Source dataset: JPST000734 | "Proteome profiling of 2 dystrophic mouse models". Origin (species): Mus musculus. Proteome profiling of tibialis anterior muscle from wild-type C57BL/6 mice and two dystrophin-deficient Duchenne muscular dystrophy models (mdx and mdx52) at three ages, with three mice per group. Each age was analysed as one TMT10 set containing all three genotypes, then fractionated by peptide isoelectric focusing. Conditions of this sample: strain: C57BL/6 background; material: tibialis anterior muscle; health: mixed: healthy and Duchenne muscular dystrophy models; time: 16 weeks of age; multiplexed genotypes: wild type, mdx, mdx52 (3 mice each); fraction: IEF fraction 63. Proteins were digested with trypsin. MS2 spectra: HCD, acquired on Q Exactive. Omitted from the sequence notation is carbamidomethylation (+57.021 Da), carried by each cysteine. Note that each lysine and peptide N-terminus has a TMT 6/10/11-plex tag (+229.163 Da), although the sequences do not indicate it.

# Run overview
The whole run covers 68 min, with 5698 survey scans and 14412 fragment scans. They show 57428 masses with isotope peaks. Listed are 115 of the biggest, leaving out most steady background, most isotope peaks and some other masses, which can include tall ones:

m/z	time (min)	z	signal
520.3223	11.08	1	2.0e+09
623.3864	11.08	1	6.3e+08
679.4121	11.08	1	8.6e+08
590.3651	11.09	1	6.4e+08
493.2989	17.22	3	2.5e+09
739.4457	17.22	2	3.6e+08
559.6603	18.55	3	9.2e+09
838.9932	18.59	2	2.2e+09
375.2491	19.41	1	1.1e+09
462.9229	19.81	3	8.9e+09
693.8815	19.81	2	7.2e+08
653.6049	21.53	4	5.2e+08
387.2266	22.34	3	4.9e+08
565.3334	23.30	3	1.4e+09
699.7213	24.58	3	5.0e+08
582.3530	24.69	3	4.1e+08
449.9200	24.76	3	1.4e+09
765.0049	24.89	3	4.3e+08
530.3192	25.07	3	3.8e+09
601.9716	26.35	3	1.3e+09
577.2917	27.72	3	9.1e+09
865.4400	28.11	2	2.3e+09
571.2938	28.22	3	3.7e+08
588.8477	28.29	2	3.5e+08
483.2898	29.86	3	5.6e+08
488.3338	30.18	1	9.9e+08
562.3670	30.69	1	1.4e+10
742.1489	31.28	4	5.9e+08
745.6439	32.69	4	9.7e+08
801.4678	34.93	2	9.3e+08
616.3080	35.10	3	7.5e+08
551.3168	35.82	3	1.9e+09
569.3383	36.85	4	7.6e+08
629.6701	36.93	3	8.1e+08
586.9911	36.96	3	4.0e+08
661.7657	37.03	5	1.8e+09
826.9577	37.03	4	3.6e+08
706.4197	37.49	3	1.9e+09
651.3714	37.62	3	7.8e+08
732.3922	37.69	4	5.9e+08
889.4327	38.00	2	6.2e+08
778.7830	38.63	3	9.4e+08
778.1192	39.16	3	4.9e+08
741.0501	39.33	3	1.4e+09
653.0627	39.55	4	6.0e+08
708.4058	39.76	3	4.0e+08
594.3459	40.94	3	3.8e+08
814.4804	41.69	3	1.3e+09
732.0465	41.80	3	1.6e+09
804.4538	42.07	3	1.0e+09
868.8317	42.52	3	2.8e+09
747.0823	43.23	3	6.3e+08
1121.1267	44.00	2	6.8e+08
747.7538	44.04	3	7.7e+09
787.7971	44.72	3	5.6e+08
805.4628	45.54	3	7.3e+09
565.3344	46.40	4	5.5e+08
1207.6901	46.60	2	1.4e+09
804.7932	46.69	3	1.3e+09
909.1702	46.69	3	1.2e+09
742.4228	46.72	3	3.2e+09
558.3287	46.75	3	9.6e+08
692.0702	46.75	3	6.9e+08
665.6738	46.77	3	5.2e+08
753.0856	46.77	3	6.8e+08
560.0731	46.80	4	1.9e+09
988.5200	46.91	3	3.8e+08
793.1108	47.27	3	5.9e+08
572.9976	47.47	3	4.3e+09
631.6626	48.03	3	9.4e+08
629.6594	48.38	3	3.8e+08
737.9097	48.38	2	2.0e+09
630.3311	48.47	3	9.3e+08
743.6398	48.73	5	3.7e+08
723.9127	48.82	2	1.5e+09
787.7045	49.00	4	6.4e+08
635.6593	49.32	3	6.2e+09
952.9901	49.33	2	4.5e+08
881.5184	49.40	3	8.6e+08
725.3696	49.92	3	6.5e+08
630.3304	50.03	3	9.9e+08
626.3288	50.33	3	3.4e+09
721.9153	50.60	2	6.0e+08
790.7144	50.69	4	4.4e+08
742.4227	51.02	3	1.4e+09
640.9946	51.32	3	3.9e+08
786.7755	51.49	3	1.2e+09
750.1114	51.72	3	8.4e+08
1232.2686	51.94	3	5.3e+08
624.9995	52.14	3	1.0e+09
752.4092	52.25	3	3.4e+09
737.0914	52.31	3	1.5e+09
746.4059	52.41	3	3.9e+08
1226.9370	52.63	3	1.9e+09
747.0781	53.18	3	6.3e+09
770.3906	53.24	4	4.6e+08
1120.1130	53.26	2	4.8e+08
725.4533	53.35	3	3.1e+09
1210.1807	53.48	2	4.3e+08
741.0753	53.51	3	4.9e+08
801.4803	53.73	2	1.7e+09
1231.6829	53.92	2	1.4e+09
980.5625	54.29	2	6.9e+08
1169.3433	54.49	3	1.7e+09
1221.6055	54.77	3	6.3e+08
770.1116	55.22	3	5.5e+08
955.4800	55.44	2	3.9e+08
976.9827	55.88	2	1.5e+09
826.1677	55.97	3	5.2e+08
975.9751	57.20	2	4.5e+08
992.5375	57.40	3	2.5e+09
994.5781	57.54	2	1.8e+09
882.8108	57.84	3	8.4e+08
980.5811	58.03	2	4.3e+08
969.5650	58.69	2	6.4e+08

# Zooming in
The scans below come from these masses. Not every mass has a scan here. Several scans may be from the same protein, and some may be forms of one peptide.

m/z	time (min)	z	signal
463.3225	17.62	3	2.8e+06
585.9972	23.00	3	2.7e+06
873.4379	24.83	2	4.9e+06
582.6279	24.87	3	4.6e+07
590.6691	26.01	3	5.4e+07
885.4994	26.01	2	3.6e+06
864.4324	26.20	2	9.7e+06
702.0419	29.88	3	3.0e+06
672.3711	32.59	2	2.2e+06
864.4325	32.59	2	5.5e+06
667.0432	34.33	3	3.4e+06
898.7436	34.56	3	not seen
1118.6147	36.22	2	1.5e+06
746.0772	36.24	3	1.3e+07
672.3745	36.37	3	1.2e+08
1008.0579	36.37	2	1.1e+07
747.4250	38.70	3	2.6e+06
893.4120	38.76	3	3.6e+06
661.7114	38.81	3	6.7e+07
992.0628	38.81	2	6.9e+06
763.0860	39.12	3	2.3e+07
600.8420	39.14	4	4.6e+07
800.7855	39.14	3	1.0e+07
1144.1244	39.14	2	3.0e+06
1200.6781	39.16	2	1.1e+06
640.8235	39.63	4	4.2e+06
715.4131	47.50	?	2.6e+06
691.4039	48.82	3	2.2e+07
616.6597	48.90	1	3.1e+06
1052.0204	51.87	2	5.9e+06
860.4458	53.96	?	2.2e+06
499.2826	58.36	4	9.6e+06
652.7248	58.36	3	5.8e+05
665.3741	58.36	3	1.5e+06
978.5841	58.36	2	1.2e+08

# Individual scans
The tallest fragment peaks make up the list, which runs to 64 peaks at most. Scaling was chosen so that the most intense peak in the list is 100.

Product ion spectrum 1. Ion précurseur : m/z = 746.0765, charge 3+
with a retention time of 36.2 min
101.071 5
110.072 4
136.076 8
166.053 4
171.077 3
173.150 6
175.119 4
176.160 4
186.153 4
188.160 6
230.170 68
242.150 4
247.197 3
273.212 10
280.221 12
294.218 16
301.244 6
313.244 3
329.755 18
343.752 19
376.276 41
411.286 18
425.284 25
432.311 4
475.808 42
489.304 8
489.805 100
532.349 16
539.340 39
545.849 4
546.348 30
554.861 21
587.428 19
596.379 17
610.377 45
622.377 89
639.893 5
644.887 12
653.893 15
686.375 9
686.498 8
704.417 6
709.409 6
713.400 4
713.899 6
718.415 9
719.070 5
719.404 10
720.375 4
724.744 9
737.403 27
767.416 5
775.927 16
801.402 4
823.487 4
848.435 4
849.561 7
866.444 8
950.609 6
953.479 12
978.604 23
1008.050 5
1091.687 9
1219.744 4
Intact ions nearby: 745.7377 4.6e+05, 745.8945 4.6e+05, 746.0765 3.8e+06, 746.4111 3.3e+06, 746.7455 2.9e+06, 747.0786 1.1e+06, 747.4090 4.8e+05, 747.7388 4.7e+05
First choice: KVYELQSEN[Deamidated]M[Oxidation]YK - confident
Protein: Nebulin (Neb, A0A571BF58)
Peak annotations: y(1) = 376.276 | y(2) = 539.340 | y(3) = 686.375 | y(4) = 801.402 | b(1) = 587.428 | b(1) 2+ = 294.218 | b(2) = 686.498 | b(2) 2+ = 343.752 | b(3) = 849.561 | b(3) 2+ = 425.284 | b(4) = 978.604 | b(4) 2+ = 489.805 | b(5) = 1091.687 | b(5) 2+ = 546.348 | b(6) = 1219.744 | b(6) 2+ = 610.377 | b(7) 2+ = 653.893 | b(8) 2+ = 718.415 | b(9) 2+ = 775.927 | y(3)-CH4SO = 622.377 | y(4)-CH4SO = 737.403 | y(5)-CH4SO = 866.444 | y(6)-CH4SO = 953.479 | b(7)-H2O 2+ = 644.887 | b(8)-H2O 2+ = 709.409 | b(9)-NH3 2+ = 767.416 | a(4) = 950.609 | prec-CH4SO 3+ = 724.744 | int. LQ = 242.150 | immonium Q = 101.071 | immonium Y = 136.076 | intact tag = 230.170

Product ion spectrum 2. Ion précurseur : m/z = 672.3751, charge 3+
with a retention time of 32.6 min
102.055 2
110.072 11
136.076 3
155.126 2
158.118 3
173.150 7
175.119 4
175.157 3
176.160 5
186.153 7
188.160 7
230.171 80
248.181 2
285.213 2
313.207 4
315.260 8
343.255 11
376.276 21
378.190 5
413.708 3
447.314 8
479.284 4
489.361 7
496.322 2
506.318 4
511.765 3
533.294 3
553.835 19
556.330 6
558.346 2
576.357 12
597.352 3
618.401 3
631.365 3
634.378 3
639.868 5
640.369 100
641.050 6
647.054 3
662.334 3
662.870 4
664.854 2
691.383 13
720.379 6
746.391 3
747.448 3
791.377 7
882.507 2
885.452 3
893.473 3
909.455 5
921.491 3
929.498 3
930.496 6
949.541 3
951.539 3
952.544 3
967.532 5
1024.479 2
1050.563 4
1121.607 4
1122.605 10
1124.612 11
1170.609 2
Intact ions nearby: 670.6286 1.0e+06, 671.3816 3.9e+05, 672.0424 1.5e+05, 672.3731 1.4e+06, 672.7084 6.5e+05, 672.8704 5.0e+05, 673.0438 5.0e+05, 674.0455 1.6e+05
First choice: LYQKDW[Dioxidation]DEAK - probable
Protein: Nebulin (Neb, A0A571BF58)
Peak annotations: y(1) = 376.276 | y(2) = 447.314 | y(3) = 576.357 | y(4) = 691.383 | y(5) = 909.455 | y(6) = 1024.479 | b(1) = 343.255 | b(2) = 506.318 | b(3) = 634.378 | b(4) 2+ = 496.322 | b(5) 2+ = 553.835 | b(6) 2+ = 662.870 | b(7) 2+ = 720.379 | y(3)-H2O = 558.346 | y(8)-H2O 2+ = 746.391 | a(1) = 315.260 | immonium E = 102.055 | immonium Y = 136.076 | intact tag = 230.171

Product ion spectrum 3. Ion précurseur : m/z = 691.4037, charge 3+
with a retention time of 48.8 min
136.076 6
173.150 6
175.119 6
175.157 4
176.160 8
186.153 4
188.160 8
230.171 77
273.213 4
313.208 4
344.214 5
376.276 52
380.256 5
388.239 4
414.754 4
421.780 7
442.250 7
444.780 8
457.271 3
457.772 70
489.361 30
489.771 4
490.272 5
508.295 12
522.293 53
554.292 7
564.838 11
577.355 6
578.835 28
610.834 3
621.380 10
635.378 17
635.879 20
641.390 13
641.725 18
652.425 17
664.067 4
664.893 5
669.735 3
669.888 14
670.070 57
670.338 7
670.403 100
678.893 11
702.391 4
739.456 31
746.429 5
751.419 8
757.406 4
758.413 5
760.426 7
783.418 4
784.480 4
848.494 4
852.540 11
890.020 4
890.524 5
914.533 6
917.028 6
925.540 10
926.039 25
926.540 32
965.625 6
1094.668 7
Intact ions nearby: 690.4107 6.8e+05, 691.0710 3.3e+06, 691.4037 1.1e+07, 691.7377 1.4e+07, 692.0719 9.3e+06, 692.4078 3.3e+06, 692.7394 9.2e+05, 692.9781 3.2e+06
First choice: M[Oxidation]EKDELLSYIK - confident
Protein: CCA tRNA nucleotidyltransferase 1, mitochondrial (Trnt1, Q8K1J6)
Peak annotations: y(1) = 376.276 | y(2) = 489.361 | y(3) = 652.425 | y(4) = 739.456 | y(5) = 852.540 | y(6) = 965.625 | y(7) = 1094.668 | y(10) 2+ = 848.494 | b(4) 2+ = 489.771 | b(5) 2+ = 554.292 | b(6) 2+ = 610.834 | b(2)-CH4SO = 442.250 | b(4)-CH4SO = 914.533 | b(9)-H2O 2+ = 783.418 | prec-CH4SO 3+ = 670.070 | immonium Y = 136.076 | intact tag = 230.171 | b(4) 2+ iso1 = 490.272 | prec-CH4SO 3+ iso1 = 670.403

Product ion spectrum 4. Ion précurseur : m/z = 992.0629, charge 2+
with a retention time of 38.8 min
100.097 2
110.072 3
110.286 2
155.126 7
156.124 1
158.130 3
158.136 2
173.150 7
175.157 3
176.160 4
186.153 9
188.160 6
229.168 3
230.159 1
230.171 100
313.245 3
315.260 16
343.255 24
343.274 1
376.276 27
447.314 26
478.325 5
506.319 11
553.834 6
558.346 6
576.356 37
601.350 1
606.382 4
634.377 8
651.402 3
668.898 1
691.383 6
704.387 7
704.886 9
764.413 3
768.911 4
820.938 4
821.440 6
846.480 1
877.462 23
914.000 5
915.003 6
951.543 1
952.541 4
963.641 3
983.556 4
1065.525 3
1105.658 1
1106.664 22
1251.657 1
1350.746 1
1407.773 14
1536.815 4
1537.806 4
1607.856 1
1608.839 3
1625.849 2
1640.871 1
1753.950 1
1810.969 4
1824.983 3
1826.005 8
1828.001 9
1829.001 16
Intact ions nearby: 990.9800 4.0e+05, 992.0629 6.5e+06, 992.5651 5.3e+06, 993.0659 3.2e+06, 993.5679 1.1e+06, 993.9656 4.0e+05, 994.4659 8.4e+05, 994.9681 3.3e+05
Relative to scan 2, the neutral mass is about 31.99 Da lighter. Shared peaks include scan 2's b(1), b(2), b(3), b(5) 2+, y(1), y(2), y(3) and y(4). Moved by the same mass, divided by the ion's charge: scan 2's b(7) 2+ to 704.387, y(5) to 877.462.
First choice: LYQKDWDEAK - confident
Protein: Nebulin (Neb, A0A571BF58)
Peak annotations: y(1) = 376.276 | y(2) = 447.314 | y(3) = 576.356 | y(4) = 691.383 | y(5) = 877.462 | y(9) = 1640.871 | y(9) 2+ = 820.938 | b(1) = 343.255 | b(2) = 506.319 | b(3) = 634.377 | b(5) = 1106.664 | b(5) 2+ = 553.834 | b(7) = 1407.773 | b(7) 2+ = 704.387 | b(8) = 1536.815 | b(8) 2+ = 768.911 | b(9) = 1607.856 | y(3)-H2O = 558.346 | a(1) = 315.260 | a(2) = 478.325 | a(3) = 606.382 | prec-NH3 2+ = 983.556 | int. QKD = 601.350 | int. YQKD = 764.413 | intact tag = 230.171 | b(7) 2+ iso1 = 704.886 | y(9) 2+ iso1 = 821.440 | b(8) iso1 = 1537.806

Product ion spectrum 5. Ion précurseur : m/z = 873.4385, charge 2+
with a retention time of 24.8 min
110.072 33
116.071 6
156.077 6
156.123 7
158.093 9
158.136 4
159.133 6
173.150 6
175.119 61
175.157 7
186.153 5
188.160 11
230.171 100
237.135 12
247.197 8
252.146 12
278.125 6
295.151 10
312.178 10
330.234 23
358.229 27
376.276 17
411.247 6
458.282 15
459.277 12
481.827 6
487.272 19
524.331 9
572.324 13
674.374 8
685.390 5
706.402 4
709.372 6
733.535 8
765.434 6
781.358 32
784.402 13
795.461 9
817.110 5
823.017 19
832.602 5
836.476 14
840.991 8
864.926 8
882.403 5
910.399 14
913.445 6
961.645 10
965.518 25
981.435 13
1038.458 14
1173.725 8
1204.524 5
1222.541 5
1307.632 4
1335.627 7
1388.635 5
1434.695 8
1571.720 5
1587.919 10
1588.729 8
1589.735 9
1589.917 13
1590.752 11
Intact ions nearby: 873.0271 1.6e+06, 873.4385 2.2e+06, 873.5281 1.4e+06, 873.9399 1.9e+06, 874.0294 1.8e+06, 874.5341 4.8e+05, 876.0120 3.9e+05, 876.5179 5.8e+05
First choice: QEYDESGPSIVHR - confident
Protein: Actin, cytoplasmic 2 (Actg1, P63260) (or a close relative)
Peak annotations: y(1) = 175.119 | y(2) = 312.178 | y(3) = 411.247 | y(4) = 524.331 | y(7) = 765.434 | y(12) = 1388.635 | b(1) = 358.229 | b(2) = 487.272 | b(6) = 981.435 | b(7) = 1038.458 | b(9) = 1222.541 | b(10) = 1335.627 | b(11) = 1434.695 | y(1)-NH3 = 158.093 | y(2)-NH3 = 295.151 | b(9)-H2O = 1204.524 | a(1) = 330.234 | a(2) = 459.277 | a(10) = 1307.632 | prec-NH3 2+ = 864.926 | immonium H = 110.072 | intact tag = 230.171

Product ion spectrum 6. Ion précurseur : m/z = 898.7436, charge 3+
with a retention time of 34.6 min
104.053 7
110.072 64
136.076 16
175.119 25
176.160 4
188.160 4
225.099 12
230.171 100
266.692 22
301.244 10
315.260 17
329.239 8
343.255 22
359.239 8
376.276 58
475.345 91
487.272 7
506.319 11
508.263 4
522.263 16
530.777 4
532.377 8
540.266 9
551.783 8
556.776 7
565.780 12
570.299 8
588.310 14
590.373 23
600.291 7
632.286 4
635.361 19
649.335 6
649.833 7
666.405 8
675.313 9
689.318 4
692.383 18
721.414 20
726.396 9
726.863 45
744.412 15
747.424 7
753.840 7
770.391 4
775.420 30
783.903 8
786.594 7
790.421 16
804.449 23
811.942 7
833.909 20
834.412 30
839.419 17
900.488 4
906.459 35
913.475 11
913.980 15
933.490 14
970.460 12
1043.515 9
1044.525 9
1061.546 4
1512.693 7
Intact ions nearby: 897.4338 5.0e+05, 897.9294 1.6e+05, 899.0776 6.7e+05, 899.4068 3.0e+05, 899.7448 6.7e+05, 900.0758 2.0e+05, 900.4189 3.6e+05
First choice: IYEGM[Oxidation]MHSSCQQEM[Oxidation]MDVK - probable
Protein: Acyl-protein thioesterase 1 (Lypla1, P97823)
Peak annotations: y(1) = 376.276 | y(2) = 475.345 | y(3) = 590.373 | y(4) = 721.414 | b(1) = 343.255 | b(2) = 506.319 | b(3) = 635.361 | b(4) = 692.383 | b(5) = 839.419 | b(6) = 970.460 | y(5)-CH4SO = 804.449 | y(6)-CH4SO = 933.490 | y(7)-CH4SO = 1061.546 | b(5)-CH4SO = 775.420 | b(6)-CH4SO = 906.459 | b(7)-CH4SO = 1043.515 | b(9)-H2O 2+ = 632.286 | a(1) = 315.260 | immonium M = 104.053 | immonium H = 110.072 | immonium Y = 136.076 | intact tag = 230.171 | b(7)-CH4SO iso1 = 1044.525

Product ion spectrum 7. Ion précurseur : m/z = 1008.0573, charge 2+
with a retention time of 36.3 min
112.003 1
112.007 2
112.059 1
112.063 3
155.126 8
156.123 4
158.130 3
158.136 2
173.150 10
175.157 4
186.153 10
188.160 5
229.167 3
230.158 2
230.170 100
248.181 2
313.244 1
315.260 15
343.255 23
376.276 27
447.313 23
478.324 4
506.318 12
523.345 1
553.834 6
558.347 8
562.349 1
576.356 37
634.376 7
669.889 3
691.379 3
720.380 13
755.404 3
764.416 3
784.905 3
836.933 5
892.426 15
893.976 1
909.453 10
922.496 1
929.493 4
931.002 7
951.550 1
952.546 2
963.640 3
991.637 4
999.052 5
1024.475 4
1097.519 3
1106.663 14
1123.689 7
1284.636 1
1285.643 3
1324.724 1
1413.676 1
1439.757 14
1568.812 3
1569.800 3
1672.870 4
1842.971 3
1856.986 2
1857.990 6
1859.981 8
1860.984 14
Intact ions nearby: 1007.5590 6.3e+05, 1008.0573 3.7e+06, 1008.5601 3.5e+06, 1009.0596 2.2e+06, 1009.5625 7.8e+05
Same neutral mass as scan 2, at another charge, but 4 min later. Recurring here: that scan's b(5) 2+, b(7) 2+, y(1), y(2), y(3), y(4), y(5) and y(6).
First choice: LYQKDW[Dioxidation]DEAK - probable
Protein: Nebulin (Neb, A0A571BF58)
Peak annotations: y(1) = 376.276 | y(2) = 447.313 | y(3) = 576.356 | y(4) = 691.379 | y(5) = 909.453 | y(6) = 1024.475 | y(8) 2+ = 755.404 | y(9) = 1672.870 | y(9) 2+ = 836.933 | b(1) = 343.255 | b(2) = 506.318 | b(3) = 634.376 | b(4) = 991.637 | b(5) = 1106.663 | b(5) 2+ = 553.834 | b(6) = 1324.724 | b(7) = 1439.757 | b(7) 2+ = 720.380 | b(8) = 1568.812 | b(8) 2+ = 784.905 | y(3)-H2O = 558.347 | y(5)-NH3 = 892.426 | a(1) = 315.260 | a(2) = 478.324 | a(4) = 963.640 | prec-H2O 2+ = 999.052 | int. YQKD = 764.416 | intact tag = 230.170

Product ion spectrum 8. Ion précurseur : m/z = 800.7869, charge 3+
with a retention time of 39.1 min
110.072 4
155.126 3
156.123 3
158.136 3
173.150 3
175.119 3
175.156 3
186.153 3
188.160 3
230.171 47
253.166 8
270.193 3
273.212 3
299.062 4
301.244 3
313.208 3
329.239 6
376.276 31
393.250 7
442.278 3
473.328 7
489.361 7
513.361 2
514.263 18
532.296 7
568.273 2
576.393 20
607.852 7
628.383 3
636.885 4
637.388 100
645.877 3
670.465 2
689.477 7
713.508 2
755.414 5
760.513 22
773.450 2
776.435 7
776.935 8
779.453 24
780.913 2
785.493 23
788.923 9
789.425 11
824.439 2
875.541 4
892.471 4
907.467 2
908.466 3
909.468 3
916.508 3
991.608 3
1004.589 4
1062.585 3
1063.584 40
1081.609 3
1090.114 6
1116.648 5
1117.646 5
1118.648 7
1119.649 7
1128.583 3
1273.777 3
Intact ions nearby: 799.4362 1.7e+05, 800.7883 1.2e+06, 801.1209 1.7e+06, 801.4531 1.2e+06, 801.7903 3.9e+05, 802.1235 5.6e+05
First choice: M[Oxidation]KDYDLREDAISIK - confident
Protein: Nebulin (Neb, A0A571BF58)
Peak annotations: y(1) = 376.276 | y(2) = 489.361 | y(3) = 576.393 | y(4) = 689.477 | y(5) = 760.513 | y(6) = 875.541 | y(7) = 1004.589 | y(9) = 1273.777 | y(9) 2+ = 637.388 | y(11) 2+ = 776.435 | y(9)-H2O 2+ = 628.383 | b(2)-CH4SO = 670.465 | b(3)-CH4SO = 785.493 | b(5)-CH4SO = 1063.584 | prec-CH4SO 3+ = 779.453 | int. DLRE = 514.263 | intact tag = 230.171 | y(11) 2+ iso1 = 776.935

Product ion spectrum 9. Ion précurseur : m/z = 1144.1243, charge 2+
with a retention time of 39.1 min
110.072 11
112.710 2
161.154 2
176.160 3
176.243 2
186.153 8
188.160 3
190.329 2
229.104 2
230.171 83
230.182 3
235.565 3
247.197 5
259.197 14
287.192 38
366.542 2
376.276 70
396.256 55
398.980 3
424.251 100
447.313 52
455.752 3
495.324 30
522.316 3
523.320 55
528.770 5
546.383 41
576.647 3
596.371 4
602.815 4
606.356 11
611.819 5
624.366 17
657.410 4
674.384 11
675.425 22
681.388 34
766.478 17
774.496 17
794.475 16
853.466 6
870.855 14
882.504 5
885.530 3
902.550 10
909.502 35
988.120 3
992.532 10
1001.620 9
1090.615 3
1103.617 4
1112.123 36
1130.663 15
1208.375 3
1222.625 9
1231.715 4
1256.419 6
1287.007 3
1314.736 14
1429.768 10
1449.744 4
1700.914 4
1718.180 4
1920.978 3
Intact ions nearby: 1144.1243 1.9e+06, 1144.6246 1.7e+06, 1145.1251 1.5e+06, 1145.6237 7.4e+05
First choice: GHVTGIDM[Oxidation]TEVQVEVAK - confident
Protein: Arsenite methyltransferase (As3mt, Q91WU5)
Peak annotations: y(1) = 376.276 | y(2) = 447.313 | y(3) = 546.383 | y(4) = 675.425 | y(5) = 774.496 | y(6) = 902.550 | y(7) = 1001.620 | y(8) = 1130.663 | y(9) = 1231.715 | b(1) = 287.192 | b(2) = 424.251 | b(3) = 523.320 | b(4) = 624.366 | b(5) = 681.388 | b(6) = 794.475 | b(7) = 909.502 | b(8) 2+ = 528.770 | y(4)-H2O = 657.410 | y(6)-NH3 = 885.530 | y(11)-CH4SO = 1429.768 | b(4)-H2O = 606.356 | b(8)-CH4SO = 992.532 | b(10)-CH4SO = 1222.625 | a(1) = 259.197 | a(2) = 396.256 | a(3) = 495.324 | a(4) = 596.371 | a(6) = 766.478 | prec-CH4SO 2+ = 1112.123 | immonium H = 110.072 | intact tag = 230.171

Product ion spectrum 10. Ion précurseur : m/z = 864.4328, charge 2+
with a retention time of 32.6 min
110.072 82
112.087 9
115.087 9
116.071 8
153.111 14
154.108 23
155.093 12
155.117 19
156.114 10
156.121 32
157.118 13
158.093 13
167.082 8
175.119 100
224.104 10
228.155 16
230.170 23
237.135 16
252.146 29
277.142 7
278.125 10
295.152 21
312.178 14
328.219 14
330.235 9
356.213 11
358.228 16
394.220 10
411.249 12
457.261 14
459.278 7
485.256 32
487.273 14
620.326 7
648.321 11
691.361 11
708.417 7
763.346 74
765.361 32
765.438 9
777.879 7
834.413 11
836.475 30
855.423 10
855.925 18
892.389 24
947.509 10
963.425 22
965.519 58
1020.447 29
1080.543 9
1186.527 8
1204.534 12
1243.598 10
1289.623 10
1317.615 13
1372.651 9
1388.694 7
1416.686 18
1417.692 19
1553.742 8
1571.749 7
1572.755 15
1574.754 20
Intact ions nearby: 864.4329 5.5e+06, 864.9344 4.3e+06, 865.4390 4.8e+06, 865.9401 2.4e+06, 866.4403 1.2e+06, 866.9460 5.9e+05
Compared with scan 5, the neutral mass is about 18.01 Da lighter. Shared peaks include that scan's b(1), b(2), y(1), y(2), y(3) and y(7). Shifted by that mass: scan 5's b(6) to 963.425, b(7) to 1020.447, b(9) to 1204.534, b(10) to 1317.615, b(11) to 1416.686.
First choice: QEYDES[Dehydrated]GPSIVHR - possible; QEYDE[Dehydrated]SGPSIVHR - unlikely
Localization is not certain.
Protein: Actin, cytoplasmic 2 (Actg1, P63260) (or a close relative)
Peak annotations (top candidate): y(1) = 175.119 | y(2) = 312.178 | y(3) = 411.249 | y(6) = 708.417 | y(7) = 765.438 | b(1) = 358.228 | b(2) = 487.273 | b(4) = 765.361 | b(6) = 963.425 | b(7) = 1020.447 | b(9) = 1204.534 | b(10) = 1317.615 | b(11) = 1416.686 | b(12) = 1553.742 | y(1)-NH3 = 158.093 | y(2)-NH3 = 295.152 | y(3)-NH3 = 394.220 | b(9)-H2O = 1186.527 | a(1) = 330.235 | a(2) = 459.278 | a(10) = 1289.623 | a(11) = 1388.694 | prec-H2O 2+ = 855.423 | prec-NH3 2+ = 855.925 | int. S[Dehydrated]GP = 224.104 | int. VH = 237.135 | immonium H = 110.072 | immonium R-NH3 = 112.087 | intact tag = 230.170 | b(11) iso1 = 1417.692

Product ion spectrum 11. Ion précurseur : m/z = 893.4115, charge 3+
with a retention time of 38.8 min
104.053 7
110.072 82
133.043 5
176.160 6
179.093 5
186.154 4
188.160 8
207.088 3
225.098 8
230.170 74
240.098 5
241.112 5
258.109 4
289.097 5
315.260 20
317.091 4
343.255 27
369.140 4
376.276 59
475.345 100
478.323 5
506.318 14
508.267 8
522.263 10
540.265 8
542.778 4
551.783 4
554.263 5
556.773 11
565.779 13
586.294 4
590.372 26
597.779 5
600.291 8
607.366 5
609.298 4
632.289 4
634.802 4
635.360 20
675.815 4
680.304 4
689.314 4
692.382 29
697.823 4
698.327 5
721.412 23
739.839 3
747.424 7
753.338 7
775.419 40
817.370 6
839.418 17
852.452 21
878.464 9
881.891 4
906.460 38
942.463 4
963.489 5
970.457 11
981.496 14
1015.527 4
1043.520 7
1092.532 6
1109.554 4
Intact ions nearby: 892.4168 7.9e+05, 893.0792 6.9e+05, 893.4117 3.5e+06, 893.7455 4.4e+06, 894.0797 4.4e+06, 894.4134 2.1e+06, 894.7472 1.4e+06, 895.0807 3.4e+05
Against scan 6, the neutral mass is about 16.00 Da lighter. Shared peaks include scan 6's b(3), b(4), b(5), b(6), y(1), y(2), y(3) and y(4).
First choice: IYEGM[Oxidation]MHSSCQQEMMDVK - confident
Protein: Acyl-protein thioesterase 1 (Lypla1, P97823)
Peak annotations: y(1) = 376.276 | y(2) = 475.345 | y(3) = 590.372 | y(4) = 721.412 | y(5) = 852.452 | y(6) = 981.496 | y(7) = 1109.554 | b(1) = 343.255 | b(2) = 506.318 | b(3) = 635.360 | b(4) = 692.382 | b(5) = 839.418 | b(6) = 970.457 | b(7) 2+ = 554.263 | b(8) 2+ = 597.779 | y(6)-H2O = 963.489 | y(7)-NH3 = 1092.532 | b(5)-CH4SO = 775.419 | b(6)-CH4SO = 906.460 | b(7)-CH4SO = 1043.520 | b(9)-H2O 2+ = 632.289 | a(1) = 315.260 | a(2) = 478.323 | a(3) = 607.366 | a(6) = 942.463 | int. HS-H2O = 207.088 | int. HS = 225.098 | int. QE-H2O = 240.098 | int. QE = 258.109 | int. CQ = 289.097 | immonium M = 104.053 | immonium H = 110.072 | immonium C(cam) = 133.043 | intact tag = 230.170

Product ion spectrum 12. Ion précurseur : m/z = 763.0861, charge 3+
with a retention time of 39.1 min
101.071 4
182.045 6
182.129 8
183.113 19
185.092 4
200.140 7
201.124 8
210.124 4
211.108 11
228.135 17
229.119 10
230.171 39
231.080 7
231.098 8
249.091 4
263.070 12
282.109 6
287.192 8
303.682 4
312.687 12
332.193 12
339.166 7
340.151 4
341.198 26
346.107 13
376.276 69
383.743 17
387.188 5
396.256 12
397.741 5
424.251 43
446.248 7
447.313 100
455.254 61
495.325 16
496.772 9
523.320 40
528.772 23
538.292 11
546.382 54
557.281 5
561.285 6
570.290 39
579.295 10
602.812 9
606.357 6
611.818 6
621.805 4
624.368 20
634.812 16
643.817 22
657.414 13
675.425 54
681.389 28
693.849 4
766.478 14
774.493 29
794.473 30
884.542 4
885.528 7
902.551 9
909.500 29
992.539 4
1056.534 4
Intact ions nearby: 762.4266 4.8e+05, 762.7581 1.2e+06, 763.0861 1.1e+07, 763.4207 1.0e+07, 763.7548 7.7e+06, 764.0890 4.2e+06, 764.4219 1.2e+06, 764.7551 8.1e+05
The same neutral mass as scan 9, at another charge and at about the same time. Shared peaks include scan 9's b(7), b(8) 2+, y(1), y(2), y(3), y(4), y(5) and y(6).
First choice: GHVTGIDM[Oxidation]TEVQVEVAK - confident
Protein: Arsenite methyltransferase (As3mt, Q91WU5)
Peak annotations: y(1) = 376.276 | y(2) = 447.313 | y(3) = 546.382 | y(4) = 675.425 | y(5) = 774.493 | y(6) = 902.551 | b(1) = 287.192 | b(2) = 424.251 | b(3) = 523.320 | b(4) = 624.368 | b(4) 2+ = 312.687 | b(5) = 681.389 | b(5) 2+ = 341.198 | b(6) = 794.473 | b(6) 2+ = 397.741 | b(7) = 909.500 | b(7) 2+ = 455.254 | b(8) = 1056.534 | b(8) 2+ = 528.772 | b(9) 2+ = 579.295 | b(10) 2+ = 643.817 | y(4)-H2O = 657.414 | y(6)-H2O = 884.542 | y(6)-NH3 = 885.528 | b(4)-H2O = 606.357 | b(4)-H2O 2+ = 303.682 | b(5)-H2O 2+ = 332.193 | b(7)-H2O 2+ = 446.248 | b(8)-CH4SO = 992.539 | b(9)-H2O 2+ = 570.290 | b(10)-H2O 2+ = 634.812 | a(2) = 396.256 | a(3) = 495.325 | a(6) = 766.478 | int. VT-H2O = 183.113 | int. VQ-CO = 200.140 | int. VT = 201.124 | int. VQ = 228.135 | int. ID = 229.119 | int. M[Oxidation]T-H2O = 231.080 | int. TE = 231.098 | int. M[Oxidation]T = 249.091 | int. DM[Oxidation] = 263.070 | int. TGID = 387.188 | immonium Q = 101.071 | intact tag = 230.171

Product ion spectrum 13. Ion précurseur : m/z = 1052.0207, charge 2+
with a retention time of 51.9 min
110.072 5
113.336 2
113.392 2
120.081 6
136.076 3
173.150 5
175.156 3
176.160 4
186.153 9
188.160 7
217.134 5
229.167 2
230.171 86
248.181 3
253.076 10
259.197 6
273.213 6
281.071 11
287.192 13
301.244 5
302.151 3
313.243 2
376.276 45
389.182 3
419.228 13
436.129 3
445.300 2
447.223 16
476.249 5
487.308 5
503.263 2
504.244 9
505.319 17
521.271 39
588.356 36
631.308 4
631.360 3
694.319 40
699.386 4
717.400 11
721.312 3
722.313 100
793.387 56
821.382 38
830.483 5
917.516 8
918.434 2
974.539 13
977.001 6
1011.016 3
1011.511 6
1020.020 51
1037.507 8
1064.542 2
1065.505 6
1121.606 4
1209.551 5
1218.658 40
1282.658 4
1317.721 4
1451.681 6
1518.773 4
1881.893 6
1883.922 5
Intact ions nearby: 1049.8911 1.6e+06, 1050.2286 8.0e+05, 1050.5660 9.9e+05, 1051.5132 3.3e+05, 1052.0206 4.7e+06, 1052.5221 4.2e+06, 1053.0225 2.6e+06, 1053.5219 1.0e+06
First choice: GCGW[Dioxidation]VPFGSLEM[Oxidation]EK - probable
Protein: Nebulin (Neb, A0A571BF58)
Peak annotations: y(1) = 376.276 | y(2) = 505.319 | y(9) = 1282.658 | b(1) = 287.192 | b(2) = 447.223 | b(3) = 504.244 | b(4) = 722.313 | b(5) = 821.382 | b(6) = 918.434 | b(7) = 1065.505 | b(9) = 1209.551 | b(11) = 1451.681 | y(2)-H2O = 487.308 | y(3)-CH4SO = 588.356 | y(4)-CH4SO = 717.400 | y(5)-CH4SO = 830.483 | y(6)-CH4SO = 917.516 | y(7)-CH4SO = 974.539 | y(8)-CH4SO = 1121.606 | y(9)-CH4SO = 1218.658 | y(10)-CH4SO = 1317.721 | a(1) = 259.197 | a(2) = 419.228 | a(3) = 476.249 | a(4) = 694.319 | a(5) = 793.387 | a(7) = 1037.507 | prec-CH4SO 2+ = 1020.020 | int. PFG = 302.151 | int. PFGS = 389.182 | int. CGW[Dioxidation] = 436.129 | int. PFGSLE = 631.308 | immonium F = 120.081 | intact tag = 230.171

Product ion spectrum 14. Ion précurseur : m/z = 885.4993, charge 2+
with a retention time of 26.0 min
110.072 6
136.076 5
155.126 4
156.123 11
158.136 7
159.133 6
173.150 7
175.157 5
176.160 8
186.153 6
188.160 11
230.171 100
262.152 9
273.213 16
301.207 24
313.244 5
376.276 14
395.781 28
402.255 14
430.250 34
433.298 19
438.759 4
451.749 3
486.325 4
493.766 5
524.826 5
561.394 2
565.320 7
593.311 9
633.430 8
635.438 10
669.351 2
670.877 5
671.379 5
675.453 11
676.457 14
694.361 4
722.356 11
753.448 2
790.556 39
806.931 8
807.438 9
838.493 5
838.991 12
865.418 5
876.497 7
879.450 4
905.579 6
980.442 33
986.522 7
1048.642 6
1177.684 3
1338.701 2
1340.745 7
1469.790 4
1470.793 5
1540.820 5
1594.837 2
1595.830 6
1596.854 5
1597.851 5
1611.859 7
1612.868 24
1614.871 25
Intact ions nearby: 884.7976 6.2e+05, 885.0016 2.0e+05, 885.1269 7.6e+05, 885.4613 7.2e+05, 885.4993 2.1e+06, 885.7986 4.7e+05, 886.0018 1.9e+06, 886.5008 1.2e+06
First choice: AEYEE[Methyl]DKGK - probable
Protein: Nebulin (Neb, A0A571BF58)
Peak annotations: y(1) = 376.276 | y(2) = 433.298 | y(3) = 790.556 | y(4) = 905.579 | y(5) = 1048.642 | y(5) 2+ = 524.826 | y(6) = 1177.684 | y(7) = 1340.745 | y(7) 2+ = 670.877 | y(8) = 1469.790 | b(1) = 301.207 | b(2) = 430.250 | b(3) = 593.311 | b(4) = 722.356 | b(5) = 865.418 | b(6) = 980.442 | b(7) 2+ = 669.351 | a(1) = 273.213 | a(2) = 402.255 | a(3) = 565.320 | a(4) = 694.361 | prec-H2O 2+ = 876.497 | immonium Y = 136.076 | intact tag = 230.171 | y(7) 2+ iso1 = 671.379 | y(8) iso1 = 1470.793

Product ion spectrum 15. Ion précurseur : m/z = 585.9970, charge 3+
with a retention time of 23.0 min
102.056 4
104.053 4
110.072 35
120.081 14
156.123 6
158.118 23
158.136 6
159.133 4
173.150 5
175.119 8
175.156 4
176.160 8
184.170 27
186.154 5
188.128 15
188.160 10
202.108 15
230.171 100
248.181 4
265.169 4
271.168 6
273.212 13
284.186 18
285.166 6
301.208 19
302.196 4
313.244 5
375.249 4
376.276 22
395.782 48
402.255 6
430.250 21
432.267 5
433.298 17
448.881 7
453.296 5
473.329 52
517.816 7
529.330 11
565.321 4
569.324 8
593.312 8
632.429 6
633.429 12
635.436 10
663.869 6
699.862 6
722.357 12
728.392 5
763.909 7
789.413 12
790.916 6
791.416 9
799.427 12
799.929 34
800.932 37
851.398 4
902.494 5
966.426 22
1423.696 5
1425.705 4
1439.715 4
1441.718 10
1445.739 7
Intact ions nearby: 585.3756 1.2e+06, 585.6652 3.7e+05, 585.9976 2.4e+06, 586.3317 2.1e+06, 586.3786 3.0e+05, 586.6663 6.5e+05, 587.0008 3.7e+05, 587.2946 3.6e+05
Relative to scan 14, the neutral mass is about 14.01 Da lighter. Recurring here: that scan's b(1), b(2), b(3), b(4), y(1) and y(2). Moved by the same mass, divided by the ion's charge: scan 14's b(5) to 851.398, b(6) to 966.426, y(5) 2+ to 517.816, y(7) 2+ to 663.869.
First choice: AEYEEDKGK - confident
Protein: Nebulin (Neb, A0A571BF58)
Peak annotations: y(1) = 376.276 | y(2) = 433.298 | y(3) 2+ = 395.782 | y(4) 2+ = 453.296 | y(5) 2+ = 517.816 | y(7) 2+ = 663.869 | y(8) 2+ = 728.392 | b(1) = 301.208 | b(2) = 430.250 | b(3) = 593.312 | b(4) = 722.357 | b(5) = 851.398 | b(6) = 966.426 | a(1) = 273.212 | a(2) = 402.255 | a(3) = 565.321 | immonium E = 102.056 | intact tag = 230.171

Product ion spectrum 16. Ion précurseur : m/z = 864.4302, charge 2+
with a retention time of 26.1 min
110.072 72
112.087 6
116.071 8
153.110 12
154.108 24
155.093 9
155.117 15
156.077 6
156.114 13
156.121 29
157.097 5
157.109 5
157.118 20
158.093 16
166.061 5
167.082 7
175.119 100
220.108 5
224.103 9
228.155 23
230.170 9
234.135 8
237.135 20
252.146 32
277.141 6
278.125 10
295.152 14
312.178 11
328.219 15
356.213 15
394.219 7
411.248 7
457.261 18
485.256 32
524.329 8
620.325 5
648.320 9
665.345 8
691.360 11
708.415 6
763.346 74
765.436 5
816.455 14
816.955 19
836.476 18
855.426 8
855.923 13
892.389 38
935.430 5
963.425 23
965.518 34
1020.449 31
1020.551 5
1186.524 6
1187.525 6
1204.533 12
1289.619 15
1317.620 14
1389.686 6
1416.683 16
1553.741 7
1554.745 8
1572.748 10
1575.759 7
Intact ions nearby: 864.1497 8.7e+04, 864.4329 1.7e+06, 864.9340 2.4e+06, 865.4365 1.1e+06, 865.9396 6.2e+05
Compared with scan 5, this peptide measures about 18.02 Da lighter. The peaks in common include that scan's y(1), y(2), y(3), y(4) and y(7). Shifted by that mass: that scan's b(6) to 963.425, b(7) to 1020.449, b(9) to 1204.533, b(10) to 1317.620, b(11) to 1416.683.
First choice: QEYD[Dehydrated]ESGPSIVHR - possible; QEYDES[Dehydrated]GPSIVHR - unlikely; QE[Dehydrated]YDESGPSIVHR - unlikely; QEYDE[Dehydrated]SGPSIVHR - unlikely
Localization is not certain.
Protein: Actin, cytoplasmic 2 (Actg1, P63260) (or a close relative)
Peak annotations (top candidate): y(1) = 175.119 | y(2) = 312.178 | y(3) = 411.248 | y(4) = 524.329 | y(6) = 708.415 | y(7) = 765.436 | b(6) = 963.425 | b(7) = 1020.449 | b(9) = 1204.533 | b(10) = 1317.620 | b(11) = 1416.683 | b(12) = 1553.741 | y(1)-H2O = 157.109 | y(1)-NH3 = 158.093 | y(2)-NH3 = 295.152 | y(3)-NH3 = 394.219 | b(9)-H2O = 1186.524 | a(6) = 935.430 | a(10) = 1289.619 | prec-H2O 2+ = 855.426 | prec-NH3 2+ = 855.923 | immonium H = 110.072 | immonium R-NH3 = 112.087 | intact tag = 230.170 | b(9)-H2O iso1 = 1187.525 | b(12) iso1 = 1554.745

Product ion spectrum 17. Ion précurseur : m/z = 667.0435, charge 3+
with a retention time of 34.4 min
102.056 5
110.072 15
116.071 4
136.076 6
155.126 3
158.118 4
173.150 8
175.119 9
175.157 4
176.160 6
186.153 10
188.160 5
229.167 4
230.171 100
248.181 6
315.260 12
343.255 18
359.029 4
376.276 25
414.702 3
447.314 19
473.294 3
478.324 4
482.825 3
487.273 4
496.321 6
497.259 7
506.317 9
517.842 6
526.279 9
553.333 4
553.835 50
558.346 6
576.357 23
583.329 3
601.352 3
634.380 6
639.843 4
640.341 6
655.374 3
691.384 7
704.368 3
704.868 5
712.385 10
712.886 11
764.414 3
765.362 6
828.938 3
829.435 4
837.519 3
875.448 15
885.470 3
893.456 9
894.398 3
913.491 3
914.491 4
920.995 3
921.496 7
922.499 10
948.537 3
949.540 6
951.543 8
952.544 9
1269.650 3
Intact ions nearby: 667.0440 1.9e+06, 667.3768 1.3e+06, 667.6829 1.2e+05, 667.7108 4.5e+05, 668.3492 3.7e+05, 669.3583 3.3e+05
Compared with scan 4, this peptide measures about 16.00 Da heavier. Recurring here: that scan's b(1), b(2), b(3), b(5) 2+, y(1), y(2), y(3) and y(4). Moved by the same mass, divided by the ion's charge: that scan's b(7) 2+ to 712.385, y(5) to 893.456, y(9) 2+ to 828.938.
First choice: LYQKDW[Oxidation]DEAK - probable
Protein: Nebulin (Neb, A0A571BF58)
Peak annotations: y(1) = 376.276 | y(2) = 447.314 | y(3) = 576.357 | y(4) = 691.384 | y(5) = 893.456 | y(9) 2+ = 828.938 | b(1) = 343.255 | b(2) = 506.317 | b(3) = 634.380 | b(4) 2+ = 496.321 | b(5) 2+ = 553.835 | b(7) 2+ = 712.385 | y(3)-H2O = 558.346 | y(5)-H2O = 875.448 | a(1) = 315.260 | a(2) = 478.324 | int. KD = 473.294 | int. QKD = 601.352 | int. YQKD = 764.414 | immonium E = 102.056 | immonium Y = 136.076 | intact tag = 230.171 | b(7) 2+ iso1 = 712.886 | y(9) 2+ iso1 = 829.435

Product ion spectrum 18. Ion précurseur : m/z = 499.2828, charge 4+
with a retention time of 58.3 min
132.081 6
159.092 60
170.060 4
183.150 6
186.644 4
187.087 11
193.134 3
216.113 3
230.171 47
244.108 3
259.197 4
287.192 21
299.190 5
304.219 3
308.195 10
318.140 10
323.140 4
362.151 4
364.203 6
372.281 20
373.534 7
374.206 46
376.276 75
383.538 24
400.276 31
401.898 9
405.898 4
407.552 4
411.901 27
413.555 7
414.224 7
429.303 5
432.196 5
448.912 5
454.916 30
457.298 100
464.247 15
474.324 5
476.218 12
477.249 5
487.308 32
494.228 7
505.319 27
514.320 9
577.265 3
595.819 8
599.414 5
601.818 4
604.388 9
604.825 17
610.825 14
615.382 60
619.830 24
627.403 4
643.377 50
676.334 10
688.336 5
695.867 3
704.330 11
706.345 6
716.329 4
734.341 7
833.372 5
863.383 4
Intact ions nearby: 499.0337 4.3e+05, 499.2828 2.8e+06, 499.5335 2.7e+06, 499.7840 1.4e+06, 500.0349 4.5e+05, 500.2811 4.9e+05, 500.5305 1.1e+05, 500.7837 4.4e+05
First choice: GIGWIPIGSLEVEK + a calcium ion in place of two protons (+37.947 Da) (site open) - probable
Protein: Nebulin (Neb, A0A571BF58)
Peak annotations: y(1) = 376.276 | y(2) = 505.319 | y(3) = 604.388 | y(9) 2+ = 619.830 | b(1) = 287.192 | b(2) = 400.276 | b(3) = 457.298 | b(4) = 643.377 | y(2)-H2O = 487.308 | y(6)-H2O 2+ = 477.249 | y(9)-H2O 2+ = 610.825 | a(1) = 259.197 | a(2) = 372.281 | a(3) = 429.303 | a(4) = 615.382 | int. GW-CO = 216.113 | int. GW = 244.108 | immonium W = 159.092 | intact tag = 230.171

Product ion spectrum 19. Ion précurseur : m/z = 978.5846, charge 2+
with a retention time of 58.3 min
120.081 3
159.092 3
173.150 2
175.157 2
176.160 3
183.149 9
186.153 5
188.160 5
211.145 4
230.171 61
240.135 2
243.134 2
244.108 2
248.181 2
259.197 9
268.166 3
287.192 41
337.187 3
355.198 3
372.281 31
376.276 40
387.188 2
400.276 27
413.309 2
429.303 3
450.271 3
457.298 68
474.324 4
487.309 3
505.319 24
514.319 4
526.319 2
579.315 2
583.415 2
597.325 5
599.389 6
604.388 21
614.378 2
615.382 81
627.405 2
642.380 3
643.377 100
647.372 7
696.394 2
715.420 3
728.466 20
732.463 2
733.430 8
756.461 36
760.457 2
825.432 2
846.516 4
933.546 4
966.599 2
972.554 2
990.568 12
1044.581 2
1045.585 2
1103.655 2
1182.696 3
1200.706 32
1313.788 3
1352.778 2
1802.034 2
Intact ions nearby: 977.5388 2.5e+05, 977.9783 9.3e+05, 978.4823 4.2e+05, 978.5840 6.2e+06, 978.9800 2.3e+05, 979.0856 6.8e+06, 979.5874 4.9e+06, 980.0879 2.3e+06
Relative to scan 18, this peptide measures about 37.95 Da lighter. Recurring here: scan 18's b(1), b(2), b(3), b(4), y(1), y(2) and y(3).
First choice: GIGWIPIGSLEVEK - confident
Protein: Nebulin (Neb, A0A571BF58)
Peak annotations: y(1) = 376.276 | y(2) = 505.319 | y(3) = 604.388 | y(4) = 733.430 | y(5) = 846.516 | y(6) = 933.546 | y(7) = 990.568 | y(8) = 1103.655 | y(9) = 1200.706 | y(10) = 1313.788 | b(1) = 287.192 | b(2) = 400.276 | b(3) = 457.298 | b(4) = 643.377 | b(5) = 756.461 | b(7) = 966.599 | b(11) = 1352.778 | y(2)-H2O = 487.309 | y(4)-H2O = 715.420 | y(7)-H2O = 972.554 | y(9)-H2O = 1182.696 | a(1) = 259.197 | a(2) = 372.281 | a(3) = 429.303 | a(4) = 615.382 | a(5) = 728.466 | int. IP-CO = 183.149 | int. IP = 211.145 | int. LE = 243.134 | int. GW = 244.108 | int. PIG = 268.166 | int. PIGS = 355.198 | int. GSLE = 387.188 | int. PIGSLE = 597.325 | immonium W = 159.092 | intact tag = 230.171

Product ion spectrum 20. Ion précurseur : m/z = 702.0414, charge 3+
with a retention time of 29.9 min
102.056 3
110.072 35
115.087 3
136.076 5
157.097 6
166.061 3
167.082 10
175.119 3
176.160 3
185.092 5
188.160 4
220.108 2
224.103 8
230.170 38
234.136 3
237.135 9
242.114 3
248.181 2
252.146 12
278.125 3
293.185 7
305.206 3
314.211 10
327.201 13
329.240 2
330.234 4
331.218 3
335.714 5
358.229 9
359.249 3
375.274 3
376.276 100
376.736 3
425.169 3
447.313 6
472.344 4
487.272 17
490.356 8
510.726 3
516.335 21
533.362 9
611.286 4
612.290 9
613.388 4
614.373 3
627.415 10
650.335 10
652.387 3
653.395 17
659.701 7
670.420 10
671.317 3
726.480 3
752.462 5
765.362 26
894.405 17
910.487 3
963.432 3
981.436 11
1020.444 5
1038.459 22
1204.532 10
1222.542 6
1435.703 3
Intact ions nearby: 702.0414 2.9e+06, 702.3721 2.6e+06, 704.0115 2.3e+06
Relative to scan 5, this peptide measures about 358.24 Da heavier. The peaks in common include that scan's b(1), b(2), b(6), b(7) and b(9). Moved by the same mass: that scan's y(1) to 533.362 (y(2) here), y(2) to 670.420 (y(3) here).
First choice: QEYDESGPSIVHR[Deamidated]K - probable
Protein: Actin, cytoplasmic 2 (Actg1, P63260) (or a close relative)
Peak annotations: y(1) = 376.276 | y(2) = 533.362 | y(3) = 670.420 | y(3) 2+ = 335.714 | b(1) = 358.229 | b(2) = 487.272 | b(3) = 650.335 | b(4) = 765.362 | b(5) = 894.405 | b(6) = 981.436 | b(7) = 1038.459 | b(9) = 1222.542 | y(1)-NH3 = 359.249 | y(2)-NH3 = 516.335 | y(3)-NH3 = 653.395 | y(3)-NH3 2+ = 327.201 | y(4)-NH3 = 752.462 | y(4)-NH3 2+ = 376.736 | b(6)-H2O = 963.432 | b(7)-H2O = 1020.444 | b(9)-H2O = 1204.532 | a(1) = 330.234 | int. PS-CO = 157.097 | int. PS-H2O = 167.082 | int. PS = 185.092 | int. SGP-H2O = 224.103 | int. VH = 237.135 | int. SGP = 242.114 | immonium E = 102.056 | immonium H = 110.072 | immonium Y = 136.076 | intact tag = 230.170

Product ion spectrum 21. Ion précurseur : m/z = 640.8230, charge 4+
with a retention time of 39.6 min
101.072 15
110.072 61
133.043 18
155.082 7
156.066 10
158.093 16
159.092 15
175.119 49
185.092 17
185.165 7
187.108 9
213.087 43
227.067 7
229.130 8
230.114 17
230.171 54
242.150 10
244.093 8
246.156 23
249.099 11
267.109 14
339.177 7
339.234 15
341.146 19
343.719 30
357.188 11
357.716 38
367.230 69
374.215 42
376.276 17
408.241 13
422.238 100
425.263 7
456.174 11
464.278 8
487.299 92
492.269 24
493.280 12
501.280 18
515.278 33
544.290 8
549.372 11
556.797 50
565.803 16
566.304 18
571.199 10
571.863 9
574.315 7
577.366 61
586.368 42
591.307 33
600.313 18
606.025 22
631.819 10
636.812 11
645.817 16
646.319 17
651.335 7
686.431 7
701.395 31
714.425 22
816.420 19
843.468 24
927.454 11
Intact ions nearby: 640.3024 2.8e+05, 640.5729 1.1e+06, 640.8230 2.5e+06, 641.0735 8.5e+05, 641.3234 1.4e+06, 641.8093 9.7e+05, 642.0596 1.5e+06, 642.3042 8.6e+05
First choice: HPLHEWTCLPDQN[Deamidated]DVIQAR isolated at M+1 - probable
Protein: Nebulin (Neb, A0A571BF58)
Peak annotations: y(1) = 175.119 | y(2) = 246.156 | y(3) = 374.215 | y(4) = 487.299 | y(5) = 586.368 | y(6) = 701.395 | y(7) = 816.420 | b(1) = 367.230 | b(2) = 464.278 | b(3) = 577.366 | b(4) = 714.425 | b(4) 2+ = 357.716 | b(5) = 843.468 | b(5) 2+ = 422.238 | b(6) 2+ = 515.278 | b(7) 2+ = 565.803 | b(8) 2+ = 645.817 | y(1)-NH3 = 158.093 | y(2)-NH3 = 229.130 | y(3)-NH3 = 357.188 | y(8)-NH3 = 927.454 | b(7)-H2O 2+ = 556.797 | b(8)-H2O 2+ = 636.812 | a(1) = 339.234 | a(3) = 549.372 | a(4) = 686.431 | int. PD-CO = 185.092 | int. PD = 213.087 | int. IQ = 242.150 | int. DQ = 244.093 | int. HE-H2O = 249.099 | int. HE = 267.109 | int. PDQ = 341.146 | int. PDQN[Deamidated] = 456.174 | int. PDQN[Deamidated]D = 571.199 | immonium Q = 101.072 | immonium H = 110.072 | immonium C(cam) = 133.043 | immonium W = 159.092 | intact tag = 230.171 | b(7) 2+ iso1 = 566.304 | b(8) 2+ iso1 = 646.319

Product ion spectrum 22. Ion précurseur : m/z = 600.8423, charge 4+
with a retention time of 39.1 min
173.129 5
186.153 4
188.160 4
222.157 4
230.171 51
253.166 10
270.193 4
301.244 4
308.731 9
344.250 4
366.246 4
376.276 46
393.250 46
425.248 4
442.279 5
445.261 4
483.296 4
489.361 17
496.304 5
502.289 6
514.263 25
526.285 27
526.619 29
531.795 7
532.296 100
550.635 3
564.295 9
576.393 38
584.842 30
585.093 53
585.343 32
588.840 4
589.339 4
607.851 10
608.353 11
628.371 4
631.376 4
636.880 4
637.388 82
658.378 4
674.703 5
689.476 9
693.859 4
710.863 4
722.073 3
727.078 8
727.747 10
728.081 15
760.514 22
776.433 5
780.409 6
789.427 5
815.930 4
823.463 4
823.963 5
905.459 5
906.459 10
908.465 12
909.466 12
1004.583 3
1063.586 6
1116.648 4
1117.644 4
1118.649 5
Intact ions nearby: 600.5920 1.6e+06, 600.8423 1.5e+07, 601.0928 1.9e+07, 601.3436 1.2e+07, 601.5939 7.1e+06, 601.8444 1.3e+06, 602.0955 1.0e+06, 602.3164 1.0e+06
The same neutral mass as scan 8, at another charge and at about the same time. Recurring here: scan 8's y(1), y(2), y(3), y(4), y(5), y(7), y(9) 2+ and y(11) 2+.
First choice: M[Oxidation]KDYDLREDAISIK - confident
Protein: Nebulin (Neb, A0A571BF58)
Peak annotations: y(1) = 376.276 | y(2) = 489.361 | y(3) = 576.393 | y(4) = 689.476 | y(5) = 760.514 | y(7) = 1004.583 | y(9) 2+ = 637.388 | y(11) 2+ = 776.433 | b(3) 2+ = 425.248 | b(5) 2+ = 564.295 | b(5)-CH4SO = 1063.586 | prec-CH4SO 4+ = 584.842 | int. DLRE = 514.263 | intact tag = 230.171 | prec-CH4SO 4+ iso1 = 585.093 | prec-CH4SO 4+ iso2 = 585.343

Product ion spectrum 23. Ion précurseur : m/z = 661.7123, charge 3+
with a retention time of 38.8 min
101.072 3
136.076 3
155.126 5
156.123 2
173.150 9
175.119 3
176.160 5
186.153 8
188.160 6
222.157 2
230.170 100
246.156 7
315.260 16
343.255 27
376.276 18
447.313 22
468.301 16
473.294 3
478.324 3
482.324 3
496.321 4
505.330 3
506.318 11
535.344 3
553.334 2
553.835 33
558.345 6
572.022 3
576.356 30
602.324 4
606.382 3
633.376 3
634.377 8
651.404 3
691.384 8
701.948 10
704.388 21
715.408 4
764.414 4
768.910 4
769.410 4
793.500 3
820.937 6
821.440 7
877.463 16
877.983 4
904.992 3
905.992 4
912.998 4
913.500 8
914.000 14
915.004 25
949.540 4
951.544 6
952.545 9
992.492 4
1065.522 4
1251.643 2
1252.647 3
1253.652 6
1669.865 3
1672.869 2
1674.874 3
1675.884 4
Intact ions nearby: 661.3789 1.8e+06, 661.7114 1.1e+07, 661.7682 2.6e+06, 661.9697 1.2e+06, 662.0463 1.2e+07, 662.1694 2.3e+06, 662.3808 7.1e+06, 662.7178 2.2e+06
Same neutral mass as scan 4, at another charge and at about the same time. Recurring here: that scan's b(7) 2+, b(8) 2+, y(1), y(2), y(3), y(4), y(5) and y(9) 2+.
First choice: LYQKDWDEAK - confident
Protein: Nebulin (Neb, A0A571BF58)
Peak annotations: y(1) = 376.276 | y(2) = 447.313 | y(3) = 576.356 | y(4) = 691.384 | y(5) = 877.463 | y(6) = 992.492 | y(9) 2+ = 820.937 | b(1) = 343.255 | b(2) = 506.318 | b(3) = 634.377 | b(4) 2+ = 496.321 | b(5) 2+ = 553.835 | b(7) 2+ = 704.388 | b(8) 2+ = 768.910 | y(3)-H2O = 558.345 | a(1) = 315.260 | a(2) = 478.324 | a(3) = 606.382 | int. KD = 473.294 | int. YQKD = 764.414 | immonium Q = 101.072 | immonium Y = 136.076 | intact tag = 230.170 | b(8) 2+ iso1 = 769.410 | y(9) 2+ iso1 = 821.440

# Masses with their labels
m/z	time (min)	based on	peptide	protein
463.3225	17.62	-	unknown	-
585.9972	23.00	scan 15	AEYEEDKGK	Neb
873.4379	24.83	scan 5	QEYDESGPSIVHR	Actg1 (or a close relative)
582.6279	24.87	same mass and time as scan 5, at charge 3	QEYDESGPSIVHR	Actg1 (or a close relative)
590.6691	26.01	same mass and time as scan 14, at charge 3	AEYEE[Methyl]DKGK	Neb
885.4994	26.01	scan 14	AEYEE[Methyl]DKGK	Neb
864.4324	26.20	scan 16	QEYD[Dehydrated]ESGPSIVHR (site uncertain)	Actg1 (or a close relative)
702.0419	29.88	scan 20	QEYDESGPSIVHR[Deamidated]K	Actg1 (or a close relative)
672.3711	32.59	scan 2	LYQKDW[Dioxidation]DEAK	Neb
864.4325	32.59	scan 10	QEYDES[Dehydrated]GPSIVHR (site uncertain)	Actg1 (or a close relative)
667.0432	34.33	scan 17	LYQKDW[Oxidation]DEAK	Neb
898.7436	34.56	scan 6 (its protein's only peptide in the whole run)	IYEGM[Oxidation]MHSSCQQEM[Oxidation]MDVK	Lypla1 (rests on one peptide)
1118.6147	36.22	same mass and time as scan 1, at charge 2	KVYELQSEN[Deamidated]M[Oxidation]YK	Neb
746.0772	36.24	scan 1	KVYELQSEN[Deamidated]M[Oxidation]YK	Neb
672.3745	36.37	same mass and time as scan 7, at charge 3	LYQKDW[Dioxidation]DEAK	Neb
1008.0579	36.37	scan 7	LYQKDW[Dioxidation]DEAK	Neb
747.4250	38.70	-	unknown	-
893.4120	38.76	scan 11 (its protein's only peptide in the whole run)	IYEGM[Oxidation]MHSSCQQEMMDVK	Lypla1 (rests on one peptide)
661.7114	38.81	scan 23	LYQKDWDEAK	Neb
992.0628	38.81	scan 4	LYQKDWDEAK	Neb
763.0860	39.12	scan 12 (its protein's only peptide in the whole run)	GHVTGIDM[Oxidation]TEVQVEVAK	As3mt (rests on one peptide)
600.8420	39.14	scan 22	M[Oxidation]KDYDLREDAISIK	Neb
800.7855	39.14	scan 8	M[Oxidation]KDYDLREDAISIK	Neb
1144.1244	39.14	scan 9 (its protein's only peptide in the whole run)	GHVTGIDM[Oxidation]TEVQVEVAK	As3mt (rests on one peptide)
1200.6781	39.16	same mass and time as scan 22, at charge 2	M[Oxidation]KDYDLREDAISIK	Neb
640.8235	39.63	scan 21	HPLHEWTCLPDQN[Deamidated]DVIQAR isolated at M+1	Neb
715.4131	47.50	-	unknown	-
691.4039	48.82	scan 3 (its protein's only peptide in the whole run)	M[Oxidation]EKDELLSYIK	Trnt1 (rests on one peptide)
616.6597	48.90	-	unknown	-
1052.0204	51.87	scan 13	GCGW[Dioxidation]VPFGSLEM[Oxidation]EK	Neb
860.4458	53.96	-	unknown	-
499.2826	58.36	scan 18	GIGWIPIGSLEVEK plus a calcium ion in place of two protons (+37.947 Da), site not determined	Neb
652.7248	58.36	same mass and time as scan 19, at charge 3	GIGWIPIGSLEVEK	Neb
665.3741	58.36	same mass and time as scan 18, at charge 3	GIGWIPIGSLEVEK with a calcium ion in place of two protons (+37.947 Da) (unlocalised)	Neb
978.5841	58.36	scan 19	GIGWIPIGSLEVEK	Neb

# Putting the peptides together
- Scans 1, 2, 4, 7, 8, 13, 14, 15, 17, 18, 19, 21, 22 and 23: 7 peptides of Nebulin (Neb, A0A571BF58). These scans cover residues 702-710, 953-966, 1441-1454, 2397-2408, 3593-3611, 3977-3990 and 4210-4219 of its 7523 residues.
- Scans 5, 10, 16 and 20: 2 peptides of Actin, cytoplasmic 2 (Actg1, P63260). These scans cover residues 360-373 of its 375 residues. Each could also come from a close relative.